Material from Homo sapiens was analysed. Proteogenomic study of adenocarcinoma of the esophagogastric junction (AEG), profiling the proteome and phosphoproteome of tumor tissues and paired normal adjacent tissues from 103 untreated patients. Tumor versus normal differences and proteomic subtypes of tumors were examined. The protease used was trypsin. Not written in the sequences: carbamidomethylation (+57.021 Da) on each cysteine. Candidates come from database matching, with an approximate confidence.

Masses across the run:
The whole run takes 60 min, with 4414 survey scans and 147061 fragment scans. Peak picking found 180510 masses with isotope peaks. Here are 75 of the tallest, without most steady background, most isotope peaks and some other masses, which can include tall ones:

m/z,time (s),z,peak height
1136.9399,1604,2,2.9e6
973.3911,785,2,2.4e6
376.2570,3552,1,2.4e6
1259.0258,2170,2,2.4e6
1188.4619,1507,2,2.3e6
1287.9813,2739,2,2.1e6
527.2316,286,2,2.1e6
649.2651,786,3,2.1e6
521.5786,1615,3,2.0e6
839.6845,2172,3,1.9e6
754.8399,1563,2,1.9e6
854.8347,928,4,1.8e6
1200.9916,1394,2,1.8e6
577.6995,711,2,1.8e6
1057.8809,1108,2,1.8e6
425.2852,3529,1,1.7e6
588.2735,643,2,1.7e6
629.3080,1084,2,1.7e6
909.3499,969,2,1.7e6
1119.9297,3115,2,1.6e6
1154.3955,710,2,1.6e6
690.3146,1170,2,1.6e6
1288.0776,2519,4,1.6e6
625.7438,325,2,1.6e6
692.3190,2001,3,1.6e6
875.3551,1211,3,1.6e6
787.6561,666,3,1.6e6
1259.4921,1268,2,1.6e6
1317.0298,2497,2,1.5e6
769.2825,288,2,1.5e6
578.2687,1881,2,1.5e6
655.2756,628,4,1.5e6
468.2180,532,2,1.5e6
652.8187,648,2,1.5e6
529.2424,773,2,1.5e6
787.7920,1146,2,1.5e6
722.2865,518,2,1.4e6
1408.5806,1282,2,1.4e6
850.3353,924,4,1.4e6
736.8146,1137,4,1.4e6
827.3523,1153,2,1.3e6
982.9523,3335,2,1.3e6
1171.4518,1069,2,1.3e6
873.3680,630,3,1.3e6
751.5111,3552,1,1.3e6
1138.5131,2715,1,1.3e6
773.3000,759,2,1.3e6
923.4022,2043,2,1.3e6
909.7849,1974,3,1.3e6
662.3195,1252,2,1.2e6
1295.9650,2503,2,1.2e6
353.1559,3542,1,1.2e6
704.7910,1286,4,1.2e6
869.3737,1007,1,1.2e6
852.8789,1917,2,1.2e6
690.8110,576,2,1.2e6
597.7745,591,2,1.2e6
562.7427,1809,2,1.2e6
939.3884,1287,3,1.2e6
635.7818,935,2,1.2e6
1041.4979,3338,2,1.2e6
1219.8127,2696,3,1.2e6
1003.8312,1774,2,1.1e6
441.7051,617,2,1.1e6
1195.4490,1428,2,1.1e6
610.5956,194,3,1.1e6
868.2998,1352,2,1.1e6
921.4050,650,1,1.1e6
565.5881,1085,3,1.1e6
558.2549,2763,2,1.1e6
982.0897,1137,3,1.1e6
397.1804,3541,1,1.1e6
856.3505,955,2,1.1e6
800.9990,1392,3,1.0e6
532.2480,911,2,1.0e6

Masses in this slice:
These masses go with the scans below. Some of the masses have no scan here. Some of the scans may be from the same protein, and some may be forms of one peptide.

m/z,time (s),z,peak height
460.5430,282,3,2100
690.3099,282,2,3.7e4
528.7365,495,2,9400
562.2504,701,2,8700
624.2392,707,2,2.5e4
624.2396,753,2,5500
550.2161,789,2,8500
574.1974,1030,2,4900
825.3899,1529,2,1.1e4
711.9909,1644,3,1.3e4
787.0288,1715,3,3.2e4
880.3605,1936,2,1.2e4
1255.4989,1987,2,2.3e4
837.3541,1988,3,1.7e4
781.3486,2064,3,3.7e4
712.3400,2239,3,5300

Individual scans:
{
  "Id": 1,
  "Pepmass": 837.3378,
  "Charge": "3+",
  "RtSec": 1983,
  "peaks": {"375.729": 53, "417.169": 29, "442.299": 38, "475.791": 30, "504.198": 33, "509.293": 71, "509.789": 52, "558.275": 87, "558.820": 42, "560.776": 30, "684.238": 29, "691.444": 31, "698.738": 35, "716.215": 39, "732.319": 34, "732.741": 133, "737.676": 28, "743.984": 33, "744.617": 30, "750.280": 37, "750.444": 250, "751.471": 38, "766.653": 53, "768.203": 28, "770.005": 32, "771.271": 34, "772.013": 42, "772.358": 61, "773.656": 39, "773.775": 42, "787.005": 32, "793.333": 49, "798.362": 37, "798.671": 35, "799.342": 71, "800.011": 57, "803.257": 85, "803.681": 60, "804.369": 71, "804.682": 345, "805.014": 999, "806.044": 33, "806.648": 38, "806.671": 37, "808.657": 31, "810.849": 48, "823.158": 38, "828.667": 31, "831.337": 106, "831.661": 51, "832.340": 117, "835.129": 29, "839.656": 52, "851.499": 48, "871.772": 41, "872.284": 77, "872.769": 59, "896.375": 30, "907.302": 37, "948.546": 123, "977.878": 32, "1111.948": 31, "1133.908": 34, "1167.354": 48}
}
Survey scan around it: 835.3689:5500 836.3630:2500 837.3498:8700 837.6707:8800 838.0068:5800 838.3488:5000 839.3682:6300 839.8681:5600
Proposed peptide: SNSQSDS(ph)HDEEVS(ph)PTPPNPVVK
Assignment confidence: 0.55
Other contenders: SNSQS(ph)DSHDEEVS(ph)PTPPNPVVK (0.25); something else (0.20)
Too few site-determining ions to place the modification firmly.
Peaks accounted for (first sequence): y4 (442.299); y7 (750.444); y7 2+ (375.729); y8 (851.499); y9 (948.546); y10 2+ (558.275); b4 (417.169); b5 (504.198); b10 (1167.354); y10-H3PO4 2+ (509.293); y11-H3PO4 2+ (558.820); b13-H3PO4 2+ (732.741); b15-H2O 2+ (871.772); precursor-H3PO4 3+ (804.682); precursor-H2O 3+ (831.337); precursor-NH3 3+ (831.661)

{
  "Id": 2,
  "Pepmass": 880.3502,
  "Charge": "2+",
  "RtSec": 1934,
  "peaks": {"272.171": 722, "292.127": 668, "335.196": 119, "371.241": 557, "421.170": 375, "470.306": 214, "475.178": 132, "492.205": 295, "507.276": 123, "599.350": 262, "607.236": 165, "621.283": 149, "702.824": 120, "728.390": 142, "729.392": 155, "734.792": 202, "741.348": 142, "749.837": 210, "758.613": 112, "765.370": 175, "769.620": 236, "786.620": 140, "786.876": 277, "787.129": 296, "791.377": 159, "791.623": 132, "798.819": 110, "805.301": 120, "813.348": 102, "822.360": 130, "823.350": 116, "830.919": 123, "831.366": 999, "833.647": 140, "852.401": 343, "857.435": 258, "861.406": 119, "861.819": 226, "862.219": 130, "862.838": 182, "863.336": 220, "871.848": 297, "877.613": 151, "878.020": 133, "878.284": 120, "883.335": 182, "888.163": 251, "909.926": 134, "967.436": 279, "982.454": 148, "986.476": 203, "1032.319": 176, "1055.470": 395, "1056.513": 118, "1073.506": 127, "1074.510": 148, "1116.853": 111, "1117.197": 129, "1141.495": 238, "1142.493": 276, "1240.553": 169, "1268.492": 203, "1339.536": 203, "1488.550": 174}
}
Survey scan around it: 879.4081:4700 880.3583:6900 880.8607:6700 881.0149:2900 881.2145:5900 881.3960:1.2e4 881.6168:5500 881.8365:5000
Proposed peptide: YQEADS(ph)EEEEVVPR
Assignment confidence: 0.99
Other contenders: -
Peaks accounted for: y2 (272.171); y3 (371.241); y4 (470.306); y5 (599.350); y6 (728.390); y7 (857.435); y8 (986.476); y10 (1268.492); y11 (1339.536); y12 2+ (734.792); y13 2+ (798.819); b2 (292.127); b3 (421.170); b4 (492.205); b5 (607.236); b8 (1032.319); b12 (1488.550); y11-H3PO4 2+ (621.283); y13-H3PO4 2+ (749.837); b4-NH3 (475.178); b7-H3PO4 (805.301); precursor-H3PO4 2+ (831.366); precursor-NH3 2+ (871.848)

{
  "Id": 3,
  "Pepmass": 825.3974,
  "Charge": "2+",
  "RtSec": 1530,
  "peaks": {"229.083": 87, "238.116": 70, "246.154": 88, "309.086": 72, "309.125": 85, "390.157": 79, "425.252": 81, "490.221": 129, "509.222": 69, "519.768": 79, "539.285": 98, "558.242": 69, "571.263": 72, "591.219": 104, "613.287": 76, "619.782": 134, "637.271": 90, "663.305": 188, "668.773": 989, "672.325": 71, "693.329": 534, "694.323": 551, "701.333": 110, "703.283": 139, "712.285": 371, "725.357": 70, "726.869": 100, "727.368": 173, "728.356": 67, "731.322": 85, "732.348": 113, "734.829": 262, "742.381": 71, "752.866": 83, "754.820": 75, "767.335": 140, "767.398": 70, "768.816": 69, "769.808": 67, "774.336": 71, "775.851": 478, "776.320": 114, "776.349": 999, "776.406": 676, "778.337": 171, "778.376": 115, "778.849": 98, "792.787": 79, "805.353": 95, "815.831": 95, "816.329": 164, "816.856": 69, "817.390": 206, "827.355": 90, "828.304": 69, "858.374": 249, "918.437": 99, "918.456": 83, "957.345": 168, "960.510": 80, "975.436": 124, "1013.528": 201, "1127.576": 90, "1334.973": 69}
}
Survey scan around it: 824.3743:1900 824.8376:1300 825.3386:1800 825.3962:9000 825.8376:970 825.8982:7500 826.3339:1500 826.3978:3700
Proposed peptide: IKNS(ph)NPALNDNLEK
Assignment confidence: 0.60
Other contenders: something else (0.40)
Peaks accounted for: y6 (732.348); y9 (1013.528); y10 (1127.576); b5 (637.271); b7 (805.353); b8 (918.437); b4-H3PO4 (425.252); b5-H3PO4 (539.285); precursor-H3PO4 2+ (776.406)

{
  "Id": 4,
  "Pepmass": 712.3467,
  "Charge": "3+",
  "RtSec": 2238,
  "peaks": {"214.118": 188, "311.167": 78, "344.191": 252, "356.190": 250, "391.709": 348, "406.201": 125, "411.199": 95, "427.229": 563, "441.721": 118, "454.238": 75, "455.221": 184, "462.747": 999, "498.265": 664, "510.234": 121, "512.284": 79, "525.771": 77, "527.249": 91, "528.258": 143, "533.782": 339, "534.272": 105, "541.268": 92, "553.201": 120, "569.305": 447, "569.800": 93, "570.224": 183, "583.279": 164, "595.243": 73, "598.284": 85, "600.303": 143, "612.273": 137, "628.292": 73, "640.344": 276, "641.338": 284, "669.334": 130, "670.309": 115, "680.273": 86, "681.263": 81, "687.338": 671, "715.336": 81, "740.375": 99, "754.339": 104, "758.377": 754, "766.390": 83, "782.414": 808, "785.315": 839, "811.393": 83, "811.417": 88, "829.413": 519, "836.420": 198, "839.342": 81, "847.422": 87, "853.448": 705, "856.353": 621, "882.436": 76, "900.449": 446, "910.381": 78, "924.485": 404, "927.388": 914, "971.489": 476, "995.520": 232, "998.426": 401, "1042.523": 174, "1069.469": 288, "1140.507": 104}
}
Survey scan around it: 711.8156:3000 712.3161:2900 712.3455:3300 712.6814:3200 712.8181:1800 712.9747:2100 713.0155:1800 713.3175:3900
Proposed peptide: LAQQQAAAAAAAAAAASQQGS(ph)AK
Assignment confidence: 0.99
Other contenders: -
Peaks accounted for: y5 (570.224); y7 (785.315); y8 (856.353); y9 (927.388); y10 (998.426); y11 (1069.469); y12 (1140.507); b5 (569.305); b6 (640.344); b8 (782.414); b9 (853.448); b10 (924.485); b11 (995.520); y4-H3PO4 (344.191); y5-NH3 (553.201); y6-H3PO4 (600.303); y6-H2O (680.273); y6-NH3 (681.263); y7-H3PO4 (687.338); y8-H3PO4 (758.377); y9-H3PO4 (829.413); y10-H3PO4 (900.449); y11-H3PO4 (971.489); y12-H3PO4 (1042.523); b9-NH3 (836.420); internal AAA (214.118)

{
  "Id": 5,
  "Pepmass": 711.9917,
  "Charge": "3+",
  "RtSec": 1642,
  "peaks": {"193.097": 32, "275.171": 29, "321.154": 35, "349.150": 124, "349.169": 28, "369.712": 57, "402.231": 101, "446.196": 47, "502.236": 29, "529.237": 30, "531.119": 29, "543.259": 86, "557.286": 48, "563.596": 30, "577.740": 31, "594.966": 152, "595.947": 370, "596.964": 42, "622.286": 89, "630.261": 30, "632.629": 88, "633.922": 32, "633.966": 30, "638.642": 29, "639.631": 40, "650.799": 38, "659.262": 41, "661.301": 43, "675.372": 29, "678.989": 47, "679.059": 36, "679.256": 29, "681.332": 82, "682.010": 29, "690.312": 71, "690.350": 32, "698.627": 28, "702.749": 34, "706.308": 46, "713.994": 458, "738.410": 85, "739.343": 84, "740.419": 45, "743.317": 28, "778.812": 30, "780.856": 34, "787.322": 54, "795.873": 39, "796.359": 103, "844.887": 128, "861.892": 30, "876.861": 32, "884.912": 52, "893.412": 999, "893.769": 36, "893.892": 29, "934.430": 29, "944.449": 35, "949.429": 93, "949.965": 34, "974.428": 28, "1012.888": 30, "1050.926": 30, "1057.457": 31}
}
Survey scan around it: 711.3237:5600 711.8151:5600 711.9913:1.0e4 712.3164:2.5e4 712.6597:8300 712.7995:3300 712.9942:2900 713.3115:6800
Proposed peptide: GYQPPNPHPGPSS(ph)PPAAPASK
Assignment confidence: 0.70
Other contenders: GYQPPNPHPGPS(ph)SPPAAPASK (0.20)
Too few site-determining ions to place the modification firmly.
Peaks accounted for (first sequence): y4 (402.231); y8 (738.410); y8 2+ (369.712); y13 2+ (622.286); y15 2+ (739.343); y16 2+ (796.359); y17 2+ (844.887); y18 2+ (893.412); y18 3+ (595.947); b3 (349.150); b4 (446.196); b5 (543.259); y10-H2O (974.428); y15-H3PO4 2+ (690.350); y18-NH3 2+ (884.912); b15-NH3 2+ (787.322); a2 (193.097); a3 (321.154); precursor-NH3 3+ (706.308)

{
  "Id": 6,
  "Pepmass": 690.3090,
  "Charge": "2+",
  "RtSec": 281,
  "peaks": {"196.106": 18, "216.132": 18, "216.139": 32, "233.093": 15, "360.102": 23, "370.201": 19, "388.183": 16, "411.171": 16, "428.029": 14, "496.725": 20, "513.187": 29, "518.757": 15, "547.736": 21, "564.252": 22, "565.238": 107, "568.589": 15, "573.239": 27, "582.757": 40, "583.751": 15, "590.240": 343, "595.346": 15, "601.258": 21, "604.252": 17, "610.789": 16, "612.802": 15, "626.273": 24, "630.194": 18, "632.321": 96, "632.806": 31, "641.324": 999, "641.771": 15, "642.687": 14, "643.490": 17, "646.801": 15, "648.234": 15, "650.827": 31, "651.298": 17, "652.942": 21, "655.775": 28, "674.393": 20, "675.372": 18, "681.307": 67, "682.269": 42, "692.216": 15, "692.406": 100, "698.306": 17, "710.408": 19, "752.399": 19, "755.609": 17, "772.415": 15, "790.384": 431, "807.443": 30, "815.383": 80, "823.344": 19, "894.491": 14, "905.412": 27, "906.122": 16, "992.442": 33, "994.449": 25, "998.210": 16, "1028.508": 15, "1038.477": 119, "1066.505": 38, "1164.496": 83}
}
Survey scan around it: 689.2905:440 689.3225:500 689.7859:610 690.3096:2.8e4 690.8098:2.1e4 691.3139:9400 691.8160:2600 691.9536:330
Proposed peptide: SKGDSDPKPGS(ph)PK
Assignment confidence: 0.99
Other contenders: -
Peaks accounted for: y5 (565.238); y7 (790.384); y8 (905.412); y9 (992.442); y9 2+ (496.725); y11 (1164.496); y11 2+ (582.757); y12 2+ (646.801); b2 (216.132); b4 (388.183); b6 (590.240); b8 (815.383); y7-H3PO4 (692.406); y8-H3PO4 (807.443); y11-H3PO4 (1066.505); b11-H3PO4 (1038.477); precursor-H3PO4 2+ (641.324); precursor-H2O 2+ (681.307)

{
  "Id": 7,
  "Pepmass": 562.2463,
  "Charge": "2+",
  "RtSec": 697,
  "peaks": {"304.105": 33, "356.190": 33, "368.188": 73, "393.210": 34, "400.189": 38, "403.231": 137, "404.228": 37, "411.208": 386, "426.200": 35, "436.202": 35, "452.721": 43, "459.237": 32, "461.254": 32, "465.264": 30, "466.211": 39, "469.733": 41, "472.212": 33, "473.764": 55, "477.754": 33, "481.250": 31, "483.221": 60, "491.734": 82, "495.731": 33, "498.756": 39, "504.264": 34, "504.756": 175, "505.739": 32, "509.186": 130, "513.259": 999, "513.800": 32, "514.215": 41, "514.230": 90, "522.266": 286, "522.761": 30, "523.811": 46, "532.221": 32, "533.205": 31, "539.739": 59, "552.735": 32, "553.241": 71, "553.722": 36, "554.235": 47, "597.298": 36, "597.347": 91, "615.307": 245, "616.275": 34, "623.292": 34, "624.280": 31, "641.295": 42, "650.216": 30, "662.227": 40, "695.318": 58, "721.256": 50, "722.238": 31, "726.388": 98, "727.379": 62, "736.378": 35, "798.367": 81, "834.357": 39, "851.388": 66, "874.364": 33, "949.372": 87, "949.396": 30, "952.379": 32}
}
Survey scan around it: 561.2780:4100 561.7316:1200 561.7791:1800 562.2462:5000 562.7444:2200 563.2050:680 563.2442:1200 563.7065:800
Proposed peptide: ARNS(ph)PDLDR
Assignment confidence: 0.99
Other contenders: -
Peaks accounted for: y3 (403.231); y5 (615.307); b4 (509.186); b6 (721.256); b7 (834.357); b8 (949.372); y5-H2O (597.298); y7-H3PO4 (798.367); b4-H3PO4 (411.208); b6-H3PO4 (623.292); b7-H3PO4 (736.378); b8-H3PO4 (851.388); b8-H3PO4 2+ (426.200); precursor-H3PO4 2+ (513.259); precursor-H2O 2+ (553.241)

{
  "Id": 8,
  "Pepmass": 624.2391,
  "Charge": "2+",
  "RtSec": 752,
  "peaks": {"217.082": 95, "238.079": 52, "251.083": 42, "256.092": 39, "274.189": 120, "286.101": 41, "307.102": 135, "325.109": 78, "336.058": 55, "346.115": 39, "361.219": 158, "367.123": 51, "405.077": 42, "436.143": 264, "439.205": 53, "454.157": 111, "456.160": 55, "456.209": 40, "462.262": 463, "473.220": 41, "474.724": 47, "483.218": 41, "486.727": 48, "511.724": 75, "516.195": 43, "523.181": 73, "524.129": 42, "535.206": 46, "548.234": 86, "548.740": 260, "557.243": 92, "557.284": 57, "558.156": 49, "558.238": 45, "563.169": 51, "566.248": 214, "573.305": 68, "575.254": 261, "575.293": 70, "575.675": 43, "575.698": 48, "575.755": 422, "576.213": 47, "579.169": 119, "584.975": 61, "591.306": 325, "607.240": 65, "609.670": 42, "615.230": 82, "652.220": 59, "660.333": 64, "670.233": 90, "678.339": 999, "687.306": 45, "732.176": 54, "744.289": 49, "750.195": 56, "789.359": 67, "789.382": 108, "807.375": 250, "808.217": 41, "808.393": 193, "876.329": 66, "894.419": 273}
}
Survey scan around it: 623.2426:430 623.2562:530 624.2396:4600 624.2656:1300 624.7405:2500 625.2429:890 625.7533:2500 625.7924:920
Proposed peptide: EGS(ph)SESETSVR
Assignment confidence: 0.95
Other contenders: -
Peaks accounted for: y2 (274.189); y3 (361.219); y4 (462.262); y5 (591.306); y6 (678.339); y7 (807.375); y8 (894.419); y5-H2O (573.305); y6-H2O (660.333); y7-H2O (789.382); y8-NH3 2+ (439.205); b3-H3PO4 (256.092); b3-H2O (336.058); b9-H3PO4 (876.329); precursor-H3PO4 2+ (575.254); precursor-H2O 2+ (615.230); internal SE (217.082)

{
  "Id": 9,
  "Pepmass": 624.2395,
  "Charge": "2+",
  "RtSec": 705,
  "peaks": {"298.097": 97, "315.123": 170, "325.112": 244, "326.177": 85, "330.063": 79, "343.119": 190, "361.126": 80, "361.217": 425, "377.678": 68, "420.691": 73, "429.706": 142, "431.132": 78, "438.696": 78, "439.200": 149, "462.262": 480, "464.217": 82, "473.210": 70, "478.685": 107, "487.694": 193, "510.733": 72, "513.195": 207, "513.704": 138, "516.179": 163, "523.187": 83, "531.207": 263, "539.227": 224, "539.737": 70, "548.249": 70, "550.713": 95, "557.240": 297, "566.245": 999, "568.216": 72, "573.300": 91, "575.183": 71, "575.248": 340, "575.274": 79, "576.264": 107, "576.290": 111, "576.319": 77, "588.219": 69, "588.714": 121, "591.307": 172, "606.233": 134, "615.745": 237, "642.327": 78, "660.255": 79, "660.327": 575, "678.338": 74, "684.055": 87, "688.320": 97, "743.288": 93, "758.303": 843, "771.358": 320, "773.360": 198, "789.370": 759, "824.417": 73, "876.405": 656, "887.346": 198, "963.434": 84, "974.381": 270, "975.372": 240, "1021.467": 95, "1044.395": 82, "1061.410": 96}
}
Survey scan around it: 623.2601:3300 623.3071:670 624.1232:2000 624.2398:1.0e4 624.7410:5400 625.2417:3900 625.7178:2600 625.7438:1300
The same precursor as scan 8. A modification may sit on another residue here, which would move the fragments between the two sites. Shared peaks include that scan's y3, y4 and y5.
Proposed peptide: EGSSES(ph)ETSVR
Assignment confidence: 0.99
Other contenders: -
Peaks accounted for: y3 (361.217); y4 (462.262); y5 (591.307); y6 (758.303); y7 (887.346); y8 (974.381); y8 2+ (487.694); y9 (1061.410); y9 2+ (531.207); y5-H2O (573.300); y6-H3PO4 (660.327); y7-H3PO4 (789.370); y8-H3PO4 (876.405); y8-H2O 2+ (478.685); y9-H3PO4 (963.434); y10-H3PO4 2+ (510.733); y10-H2O 2+ (550.713); precursor-H3PO4 2+ (575.248)

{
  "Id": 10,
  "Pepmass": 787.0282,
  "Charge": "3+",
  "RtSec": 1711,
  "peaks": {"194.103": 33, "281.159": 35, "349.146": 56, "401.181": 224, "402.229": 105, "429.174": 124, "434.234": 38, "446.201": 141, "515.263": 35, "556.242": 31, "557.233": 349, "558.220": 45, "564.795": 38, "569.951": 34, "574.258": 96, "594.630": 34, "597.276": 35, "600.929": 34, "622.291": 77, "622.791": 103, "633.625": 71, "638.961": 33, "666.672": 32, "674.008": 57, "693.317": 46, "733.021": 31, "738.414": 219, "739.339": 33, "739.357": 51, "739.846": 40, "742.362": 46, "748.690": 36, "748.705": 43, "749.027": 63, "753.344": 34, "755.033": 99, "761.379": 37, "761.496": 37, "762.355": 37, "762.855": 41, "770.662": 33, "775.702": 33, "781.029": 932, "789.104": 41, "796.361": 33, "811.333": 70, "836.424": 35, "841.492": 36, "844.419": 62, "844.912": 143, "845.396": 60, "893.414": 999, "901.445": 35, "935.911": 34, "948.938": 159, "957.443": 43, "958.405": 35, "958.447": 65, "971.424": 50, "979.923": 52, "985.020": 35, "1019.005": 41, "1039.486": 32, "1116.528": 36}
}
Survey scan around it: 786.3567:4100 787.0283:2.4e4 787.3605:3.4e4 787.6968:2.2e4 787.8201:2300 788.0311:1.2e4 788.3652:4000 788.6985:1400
Proposed peptide: QPGYQPPNPHPGPSS(ph)PPAAPASK
Assignment confidence: 0.65
Other contenders: QPGYQPPNPHPGPS(ph)SPPAAPASK (0.20)
Too few site-determining ions to place the modification firmly.
Peaks accounted for (first sequence): y4 (402.229); y8 (738.414); y13 2+ (622.291); y15 2+ (739.339); y16 2+ (796.361); y18 2+ (893.414); y19 2+ (957.443); b4 (446.201); b5 (574.258); b10 (1116.528); b15 2+ (811.333); y18-H3PO4 2+ (844.419); y19-NH3 2+ (948.938); b4-NH3 (429.174); b5-H2O (556.242); b5-NH3 (557.233); b15-H3PO4 2+ (762.355); precursor-H2O 3+ (781.029); internal GYQ (349.146); internal PPAAP (434.234); y13 2+ isotope (622.791); y15 2+ isotope (739.846); b15-H3PO4 2+ isotope (762.855)

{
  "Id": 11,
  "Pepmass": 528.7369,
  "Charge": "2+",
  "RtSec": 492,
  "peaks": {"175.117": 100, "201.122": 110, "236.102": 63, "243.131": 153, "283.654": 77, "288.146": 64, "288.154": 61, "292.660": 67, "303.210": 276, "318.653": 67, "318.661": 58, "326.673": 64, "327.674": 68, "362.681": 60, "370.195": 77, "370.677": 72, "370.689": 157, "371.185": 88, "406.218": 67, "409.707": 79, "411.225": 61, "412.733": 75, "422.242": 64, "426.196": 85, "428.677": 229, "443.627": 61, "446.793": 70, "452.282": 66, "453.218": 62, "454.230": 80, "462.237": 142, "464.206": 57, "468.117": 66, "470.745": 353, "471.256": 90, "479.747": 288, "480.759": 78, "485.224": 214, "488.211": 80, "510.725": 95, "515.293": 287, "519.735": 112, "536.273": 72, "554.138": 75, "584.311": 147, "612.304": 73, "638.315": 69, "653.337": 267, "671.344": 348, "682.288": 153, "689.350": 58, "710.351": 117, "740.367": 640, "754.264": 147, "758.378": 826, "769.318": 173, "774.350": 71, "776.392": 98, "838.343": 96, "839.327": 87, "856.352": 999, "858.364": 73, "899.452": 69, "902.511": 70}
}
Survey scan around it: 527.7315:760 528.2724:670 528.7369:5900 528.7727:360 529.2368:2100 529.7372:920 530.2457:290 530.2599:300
Proposed peptide: SLSSS(ph)PDKR
Assignment confidence: 0.99
Other contenders: -
Peaks accounted for: y1 (175.117); y2 (303.210); y4 (515.293); y5 (682.288); y6 (769.318); y7 (856.352); y7 2+ (428.677); y8 2+ (485.224); b2 (201.122); b3 (288.154); b7 (754.264); y5-H3PO4 (584.311); y5-H3PO4 2+ (292.660); y6-H3PO4 (671.344); y7-H3PO4 (758.378); y7-H2O (838.343); y7-NH3 (839.327); precursor-H3PO4 2+ (479.747); precursor-H2O 2+ (519.735)

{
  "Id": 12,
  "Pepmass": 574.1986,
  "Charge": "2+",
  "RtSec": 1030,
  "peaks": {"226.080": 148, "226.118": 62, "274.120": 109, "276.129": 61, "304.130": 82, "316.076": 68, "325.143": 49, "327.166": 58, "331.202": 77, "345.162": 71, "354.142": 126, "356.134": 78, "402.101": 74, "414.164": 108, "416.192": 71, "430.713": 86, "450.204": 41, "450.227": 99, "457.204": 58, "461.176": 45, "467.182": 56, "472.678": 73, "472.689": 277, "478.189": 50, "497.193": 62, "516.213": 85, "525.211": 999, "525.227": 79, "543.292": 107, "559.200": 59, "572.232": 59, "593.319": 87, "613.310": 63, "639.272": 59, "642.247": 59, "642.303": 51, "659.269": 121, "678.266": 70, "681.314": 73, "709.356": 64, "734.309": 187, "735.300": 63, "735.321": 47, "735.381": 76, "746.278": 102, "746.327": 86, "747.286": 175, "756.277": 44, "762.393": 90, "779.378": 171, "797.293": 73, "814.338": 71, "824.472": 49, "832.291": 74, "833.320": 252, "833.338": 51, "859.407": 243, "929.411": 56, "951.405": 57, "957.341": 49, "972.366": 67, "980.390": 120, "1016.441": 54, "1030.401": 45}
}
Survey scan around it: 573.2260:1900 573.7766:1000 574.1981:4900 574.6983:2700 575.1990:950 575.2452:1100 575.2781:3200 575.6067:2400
Proposed peptide: S(ph)FSSSAEEHS
Assignment confidence: 0.99
Other contenders: -
Peaks accounted for: y5 (572.232); y6 (659.269); y7 (746.278); y8 (833.320); y9 (980.390); b3 (402.101); y3-H2O (354.142); b3-H3PO4 (304.130); b5-H3PO4 (478.189); b7-H3PO4 (678.266); b9-H3PO4 2+ (472.689); precursor-H3PO4 2+ (525.211)

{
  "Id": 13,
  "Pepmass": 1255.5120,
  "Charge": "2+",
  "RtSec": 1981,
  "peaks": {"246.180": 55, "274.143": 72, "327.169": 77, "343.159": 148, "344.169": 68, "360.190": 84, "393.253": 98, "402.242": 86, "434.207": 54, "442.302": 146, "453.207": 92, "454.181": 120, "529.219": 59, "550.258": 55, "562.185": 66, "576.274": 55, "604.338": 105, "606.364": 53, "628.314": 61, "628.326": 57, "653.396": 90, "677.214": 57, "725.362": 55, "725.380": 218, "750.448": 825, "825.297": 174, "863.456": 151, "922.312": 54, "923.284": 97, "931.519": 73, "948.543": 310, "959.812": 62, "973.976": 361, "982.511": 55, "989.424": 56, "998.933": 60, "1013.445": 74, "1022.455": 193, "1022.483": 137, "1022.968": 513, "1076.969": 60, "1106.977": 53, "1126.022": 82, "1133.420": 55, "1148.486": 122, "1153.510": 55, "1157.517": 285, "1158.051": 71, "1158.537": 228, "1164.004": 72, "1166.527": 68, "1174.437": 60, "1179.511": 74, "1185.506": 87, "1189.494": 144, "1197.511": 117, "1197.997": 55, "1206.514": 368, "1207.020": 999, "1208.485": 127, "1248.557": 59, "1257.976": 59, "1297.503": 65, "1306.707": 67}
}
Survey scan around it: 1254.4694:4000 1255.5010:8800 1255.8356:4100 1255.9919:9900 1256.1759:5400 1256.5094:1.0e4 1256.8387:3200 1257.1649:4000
Proposed peptide: S(ph)NSQSDSHDEEVS(ph)PTPPNPVVK
Assignment confidence: 0.85
Other contenders: something else (0.15)
Peaks accounted for: y2 (246.180); y4 (442.302); y6 (653.396); y7 (750.448); y9 (948.543); b8 (923.284); y9-NH3 (931.519); y18-NH3 2+ (998.933); y19-H3PO4 2+ (1022.483); precursor-H3PO4 2+ (1206.514); precursor-H3PO4 2+ isotope (1207.020)

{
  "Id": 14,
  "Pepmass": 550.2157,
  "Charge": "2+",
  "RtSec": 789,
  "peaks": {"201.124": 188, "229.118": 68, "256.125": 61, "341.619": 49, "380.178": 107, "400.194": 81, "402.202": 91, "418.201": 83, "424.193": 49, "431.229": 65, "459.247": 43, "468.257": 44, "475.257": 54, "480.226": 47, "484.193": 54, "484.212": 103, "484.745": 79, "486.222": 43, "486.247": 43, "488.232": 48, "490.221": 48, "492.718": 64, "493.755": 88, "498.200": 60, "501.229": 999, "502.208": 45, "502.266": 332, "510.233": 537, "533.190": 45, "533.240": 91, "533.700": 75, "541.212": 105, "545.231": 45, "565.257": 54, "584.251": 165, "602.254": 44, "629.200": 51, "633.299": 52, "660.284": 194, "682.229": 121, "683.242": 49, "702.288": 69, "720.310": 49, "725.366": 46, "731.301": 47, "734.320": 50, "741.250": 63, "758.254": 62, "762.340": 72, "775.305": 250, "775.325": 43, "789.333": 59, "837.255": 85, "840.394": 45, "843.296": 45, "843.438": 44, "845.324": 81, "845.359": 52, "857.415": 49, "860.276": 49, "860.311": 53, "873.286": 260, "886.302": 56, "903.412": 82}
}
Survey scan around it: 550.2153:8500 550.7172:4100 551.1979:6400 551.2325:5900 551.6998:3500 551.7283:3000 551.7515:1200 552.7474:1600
Proposed peptide: unassigned

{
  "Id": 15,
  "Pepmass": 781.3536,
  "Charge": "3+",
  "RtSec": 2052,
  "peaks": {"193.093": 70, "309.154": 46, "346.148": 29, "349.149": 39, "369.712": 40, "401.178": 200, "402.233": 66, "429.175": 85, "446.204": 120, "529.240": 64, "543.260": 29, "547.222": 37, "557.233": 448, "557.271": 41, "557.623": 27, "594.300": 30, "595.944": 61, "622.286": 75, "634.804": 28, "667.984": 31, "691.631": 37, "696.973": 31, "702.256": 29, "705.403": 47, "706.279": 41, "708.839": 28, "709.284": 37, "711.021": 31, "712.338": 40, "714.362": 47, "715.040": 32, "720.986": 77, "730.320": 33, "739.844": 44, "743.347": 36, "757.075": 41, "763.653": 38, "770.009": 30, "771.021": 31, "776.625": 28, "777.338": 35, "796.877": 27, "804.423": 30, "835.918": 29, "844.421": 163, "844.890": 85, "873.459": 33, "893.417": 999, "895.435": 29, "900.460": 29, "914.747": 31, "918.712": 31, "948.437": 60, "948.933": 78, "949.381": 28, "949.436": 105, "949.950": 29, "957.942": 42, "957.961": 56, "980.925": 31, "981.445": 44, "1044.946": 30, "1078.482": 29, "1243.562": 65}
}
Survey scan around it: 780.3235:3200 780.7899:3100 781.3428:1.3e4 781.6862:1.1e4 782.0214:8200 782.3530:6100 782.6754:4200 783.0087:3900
Proposed peptide: (pyro)-QPGYQPPNPHPGPSS(ph)PPAAPASK
Assignment confidence: 0.70
Other contenders: (pyro)-QPGYQPPNPHPGPS(ph)SPPAAPASK (0.20)
Too few site-determining ions to place the modification firmly.
Peaks accounted for (first sequence): y4 (402.233); y8 2+ (369.712); y13 (1243.562); y13 2+ (622.286); y17 2+ (844.890); y18 2+ (893.417); b4 (429.175); b5 (557.233); y18-H3PO4 2+ (844.421); y19-H2O 2+ (948.437); y19-NH3 2+ (948.933); a4 (401.178); a5 (529.240); internal PPN (309.154); internal GYQ (349.149); internal PGYQ (446.204); y19-NH3 2+ isotope (949.436)

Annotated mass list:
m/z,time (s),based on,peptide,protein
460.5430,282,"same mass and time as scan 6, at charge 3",SKGDSDPKPGS(ph)PK,PHF20
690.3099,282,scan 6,SKGDSDPKPGS(ph)PK,PHF20
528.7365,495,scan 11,SLSSS(ph)PDKR,PHF20
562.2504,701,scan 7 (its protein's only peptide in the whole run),ARNS(ph)PDLDR,GBP5 (rests on one peptide)
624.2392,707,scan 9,EGSSES(ph)ETSVR,CGN
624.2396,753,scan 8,EGS(ph)SESETSVR,CGN
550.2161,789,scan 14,unknown,-
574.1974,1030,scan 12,S(ph)FSSSAEEHS,SGTB
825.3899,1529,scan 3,IKNS(ph)NPALNDNLEK (uncertain),"CLIC1, if the peptide is right"
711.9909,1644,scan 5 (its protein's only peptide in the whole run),GYQPPNPHPGPSS(ph)PPAAPASK (site uncertain),RPP25 (rests on one peptide)
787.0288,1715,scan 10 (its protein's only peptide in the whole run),QPGYQPPNPHPGPSS(ph)PPAAPASK (site uncertain),RPP25 (rests on one peptide)
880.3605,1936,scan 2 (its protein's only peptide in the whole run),YQEADS(ph)EEEEVVPR,ATP10A (rests on one peptide)
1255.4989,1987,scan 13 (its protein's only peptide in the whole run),S(ph)NSQSDSHDEEVS(ph)PTPPNPVVK,PRKAR1B (rests on one peptide)
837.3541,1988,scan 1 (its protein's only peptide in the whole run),SNSQSDS(ph)HDEEVS(ph)PTPPNPVVK (site uncertain),PRKAR1B (rests on one peptide)
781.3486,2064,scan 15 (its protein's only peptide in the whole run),(pyro)-QPGYQPPNPHPGPSS(ph)PPAAPASK (site uncertain),RPP25 (rests on one peptide)
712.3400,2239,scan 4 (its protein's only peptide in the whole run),LAQQQAAAAAAAAAAASQQGS(ph)AK,TBL1XR1 (rests on one peptide)

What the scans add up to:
- Scans 5, 10 and 15: 2 peptides of Ribonuclease P protein subunit p25 (RPP25, Q9BUL9). These scans cover residues 148-170 of its 199 residues.
- Scans 6 and 11: 2 peptides of PHD finger protein 20 (PHF20, Q9BVI0). These scans cover residues 155-163 and 892-904 of its 1012 residues.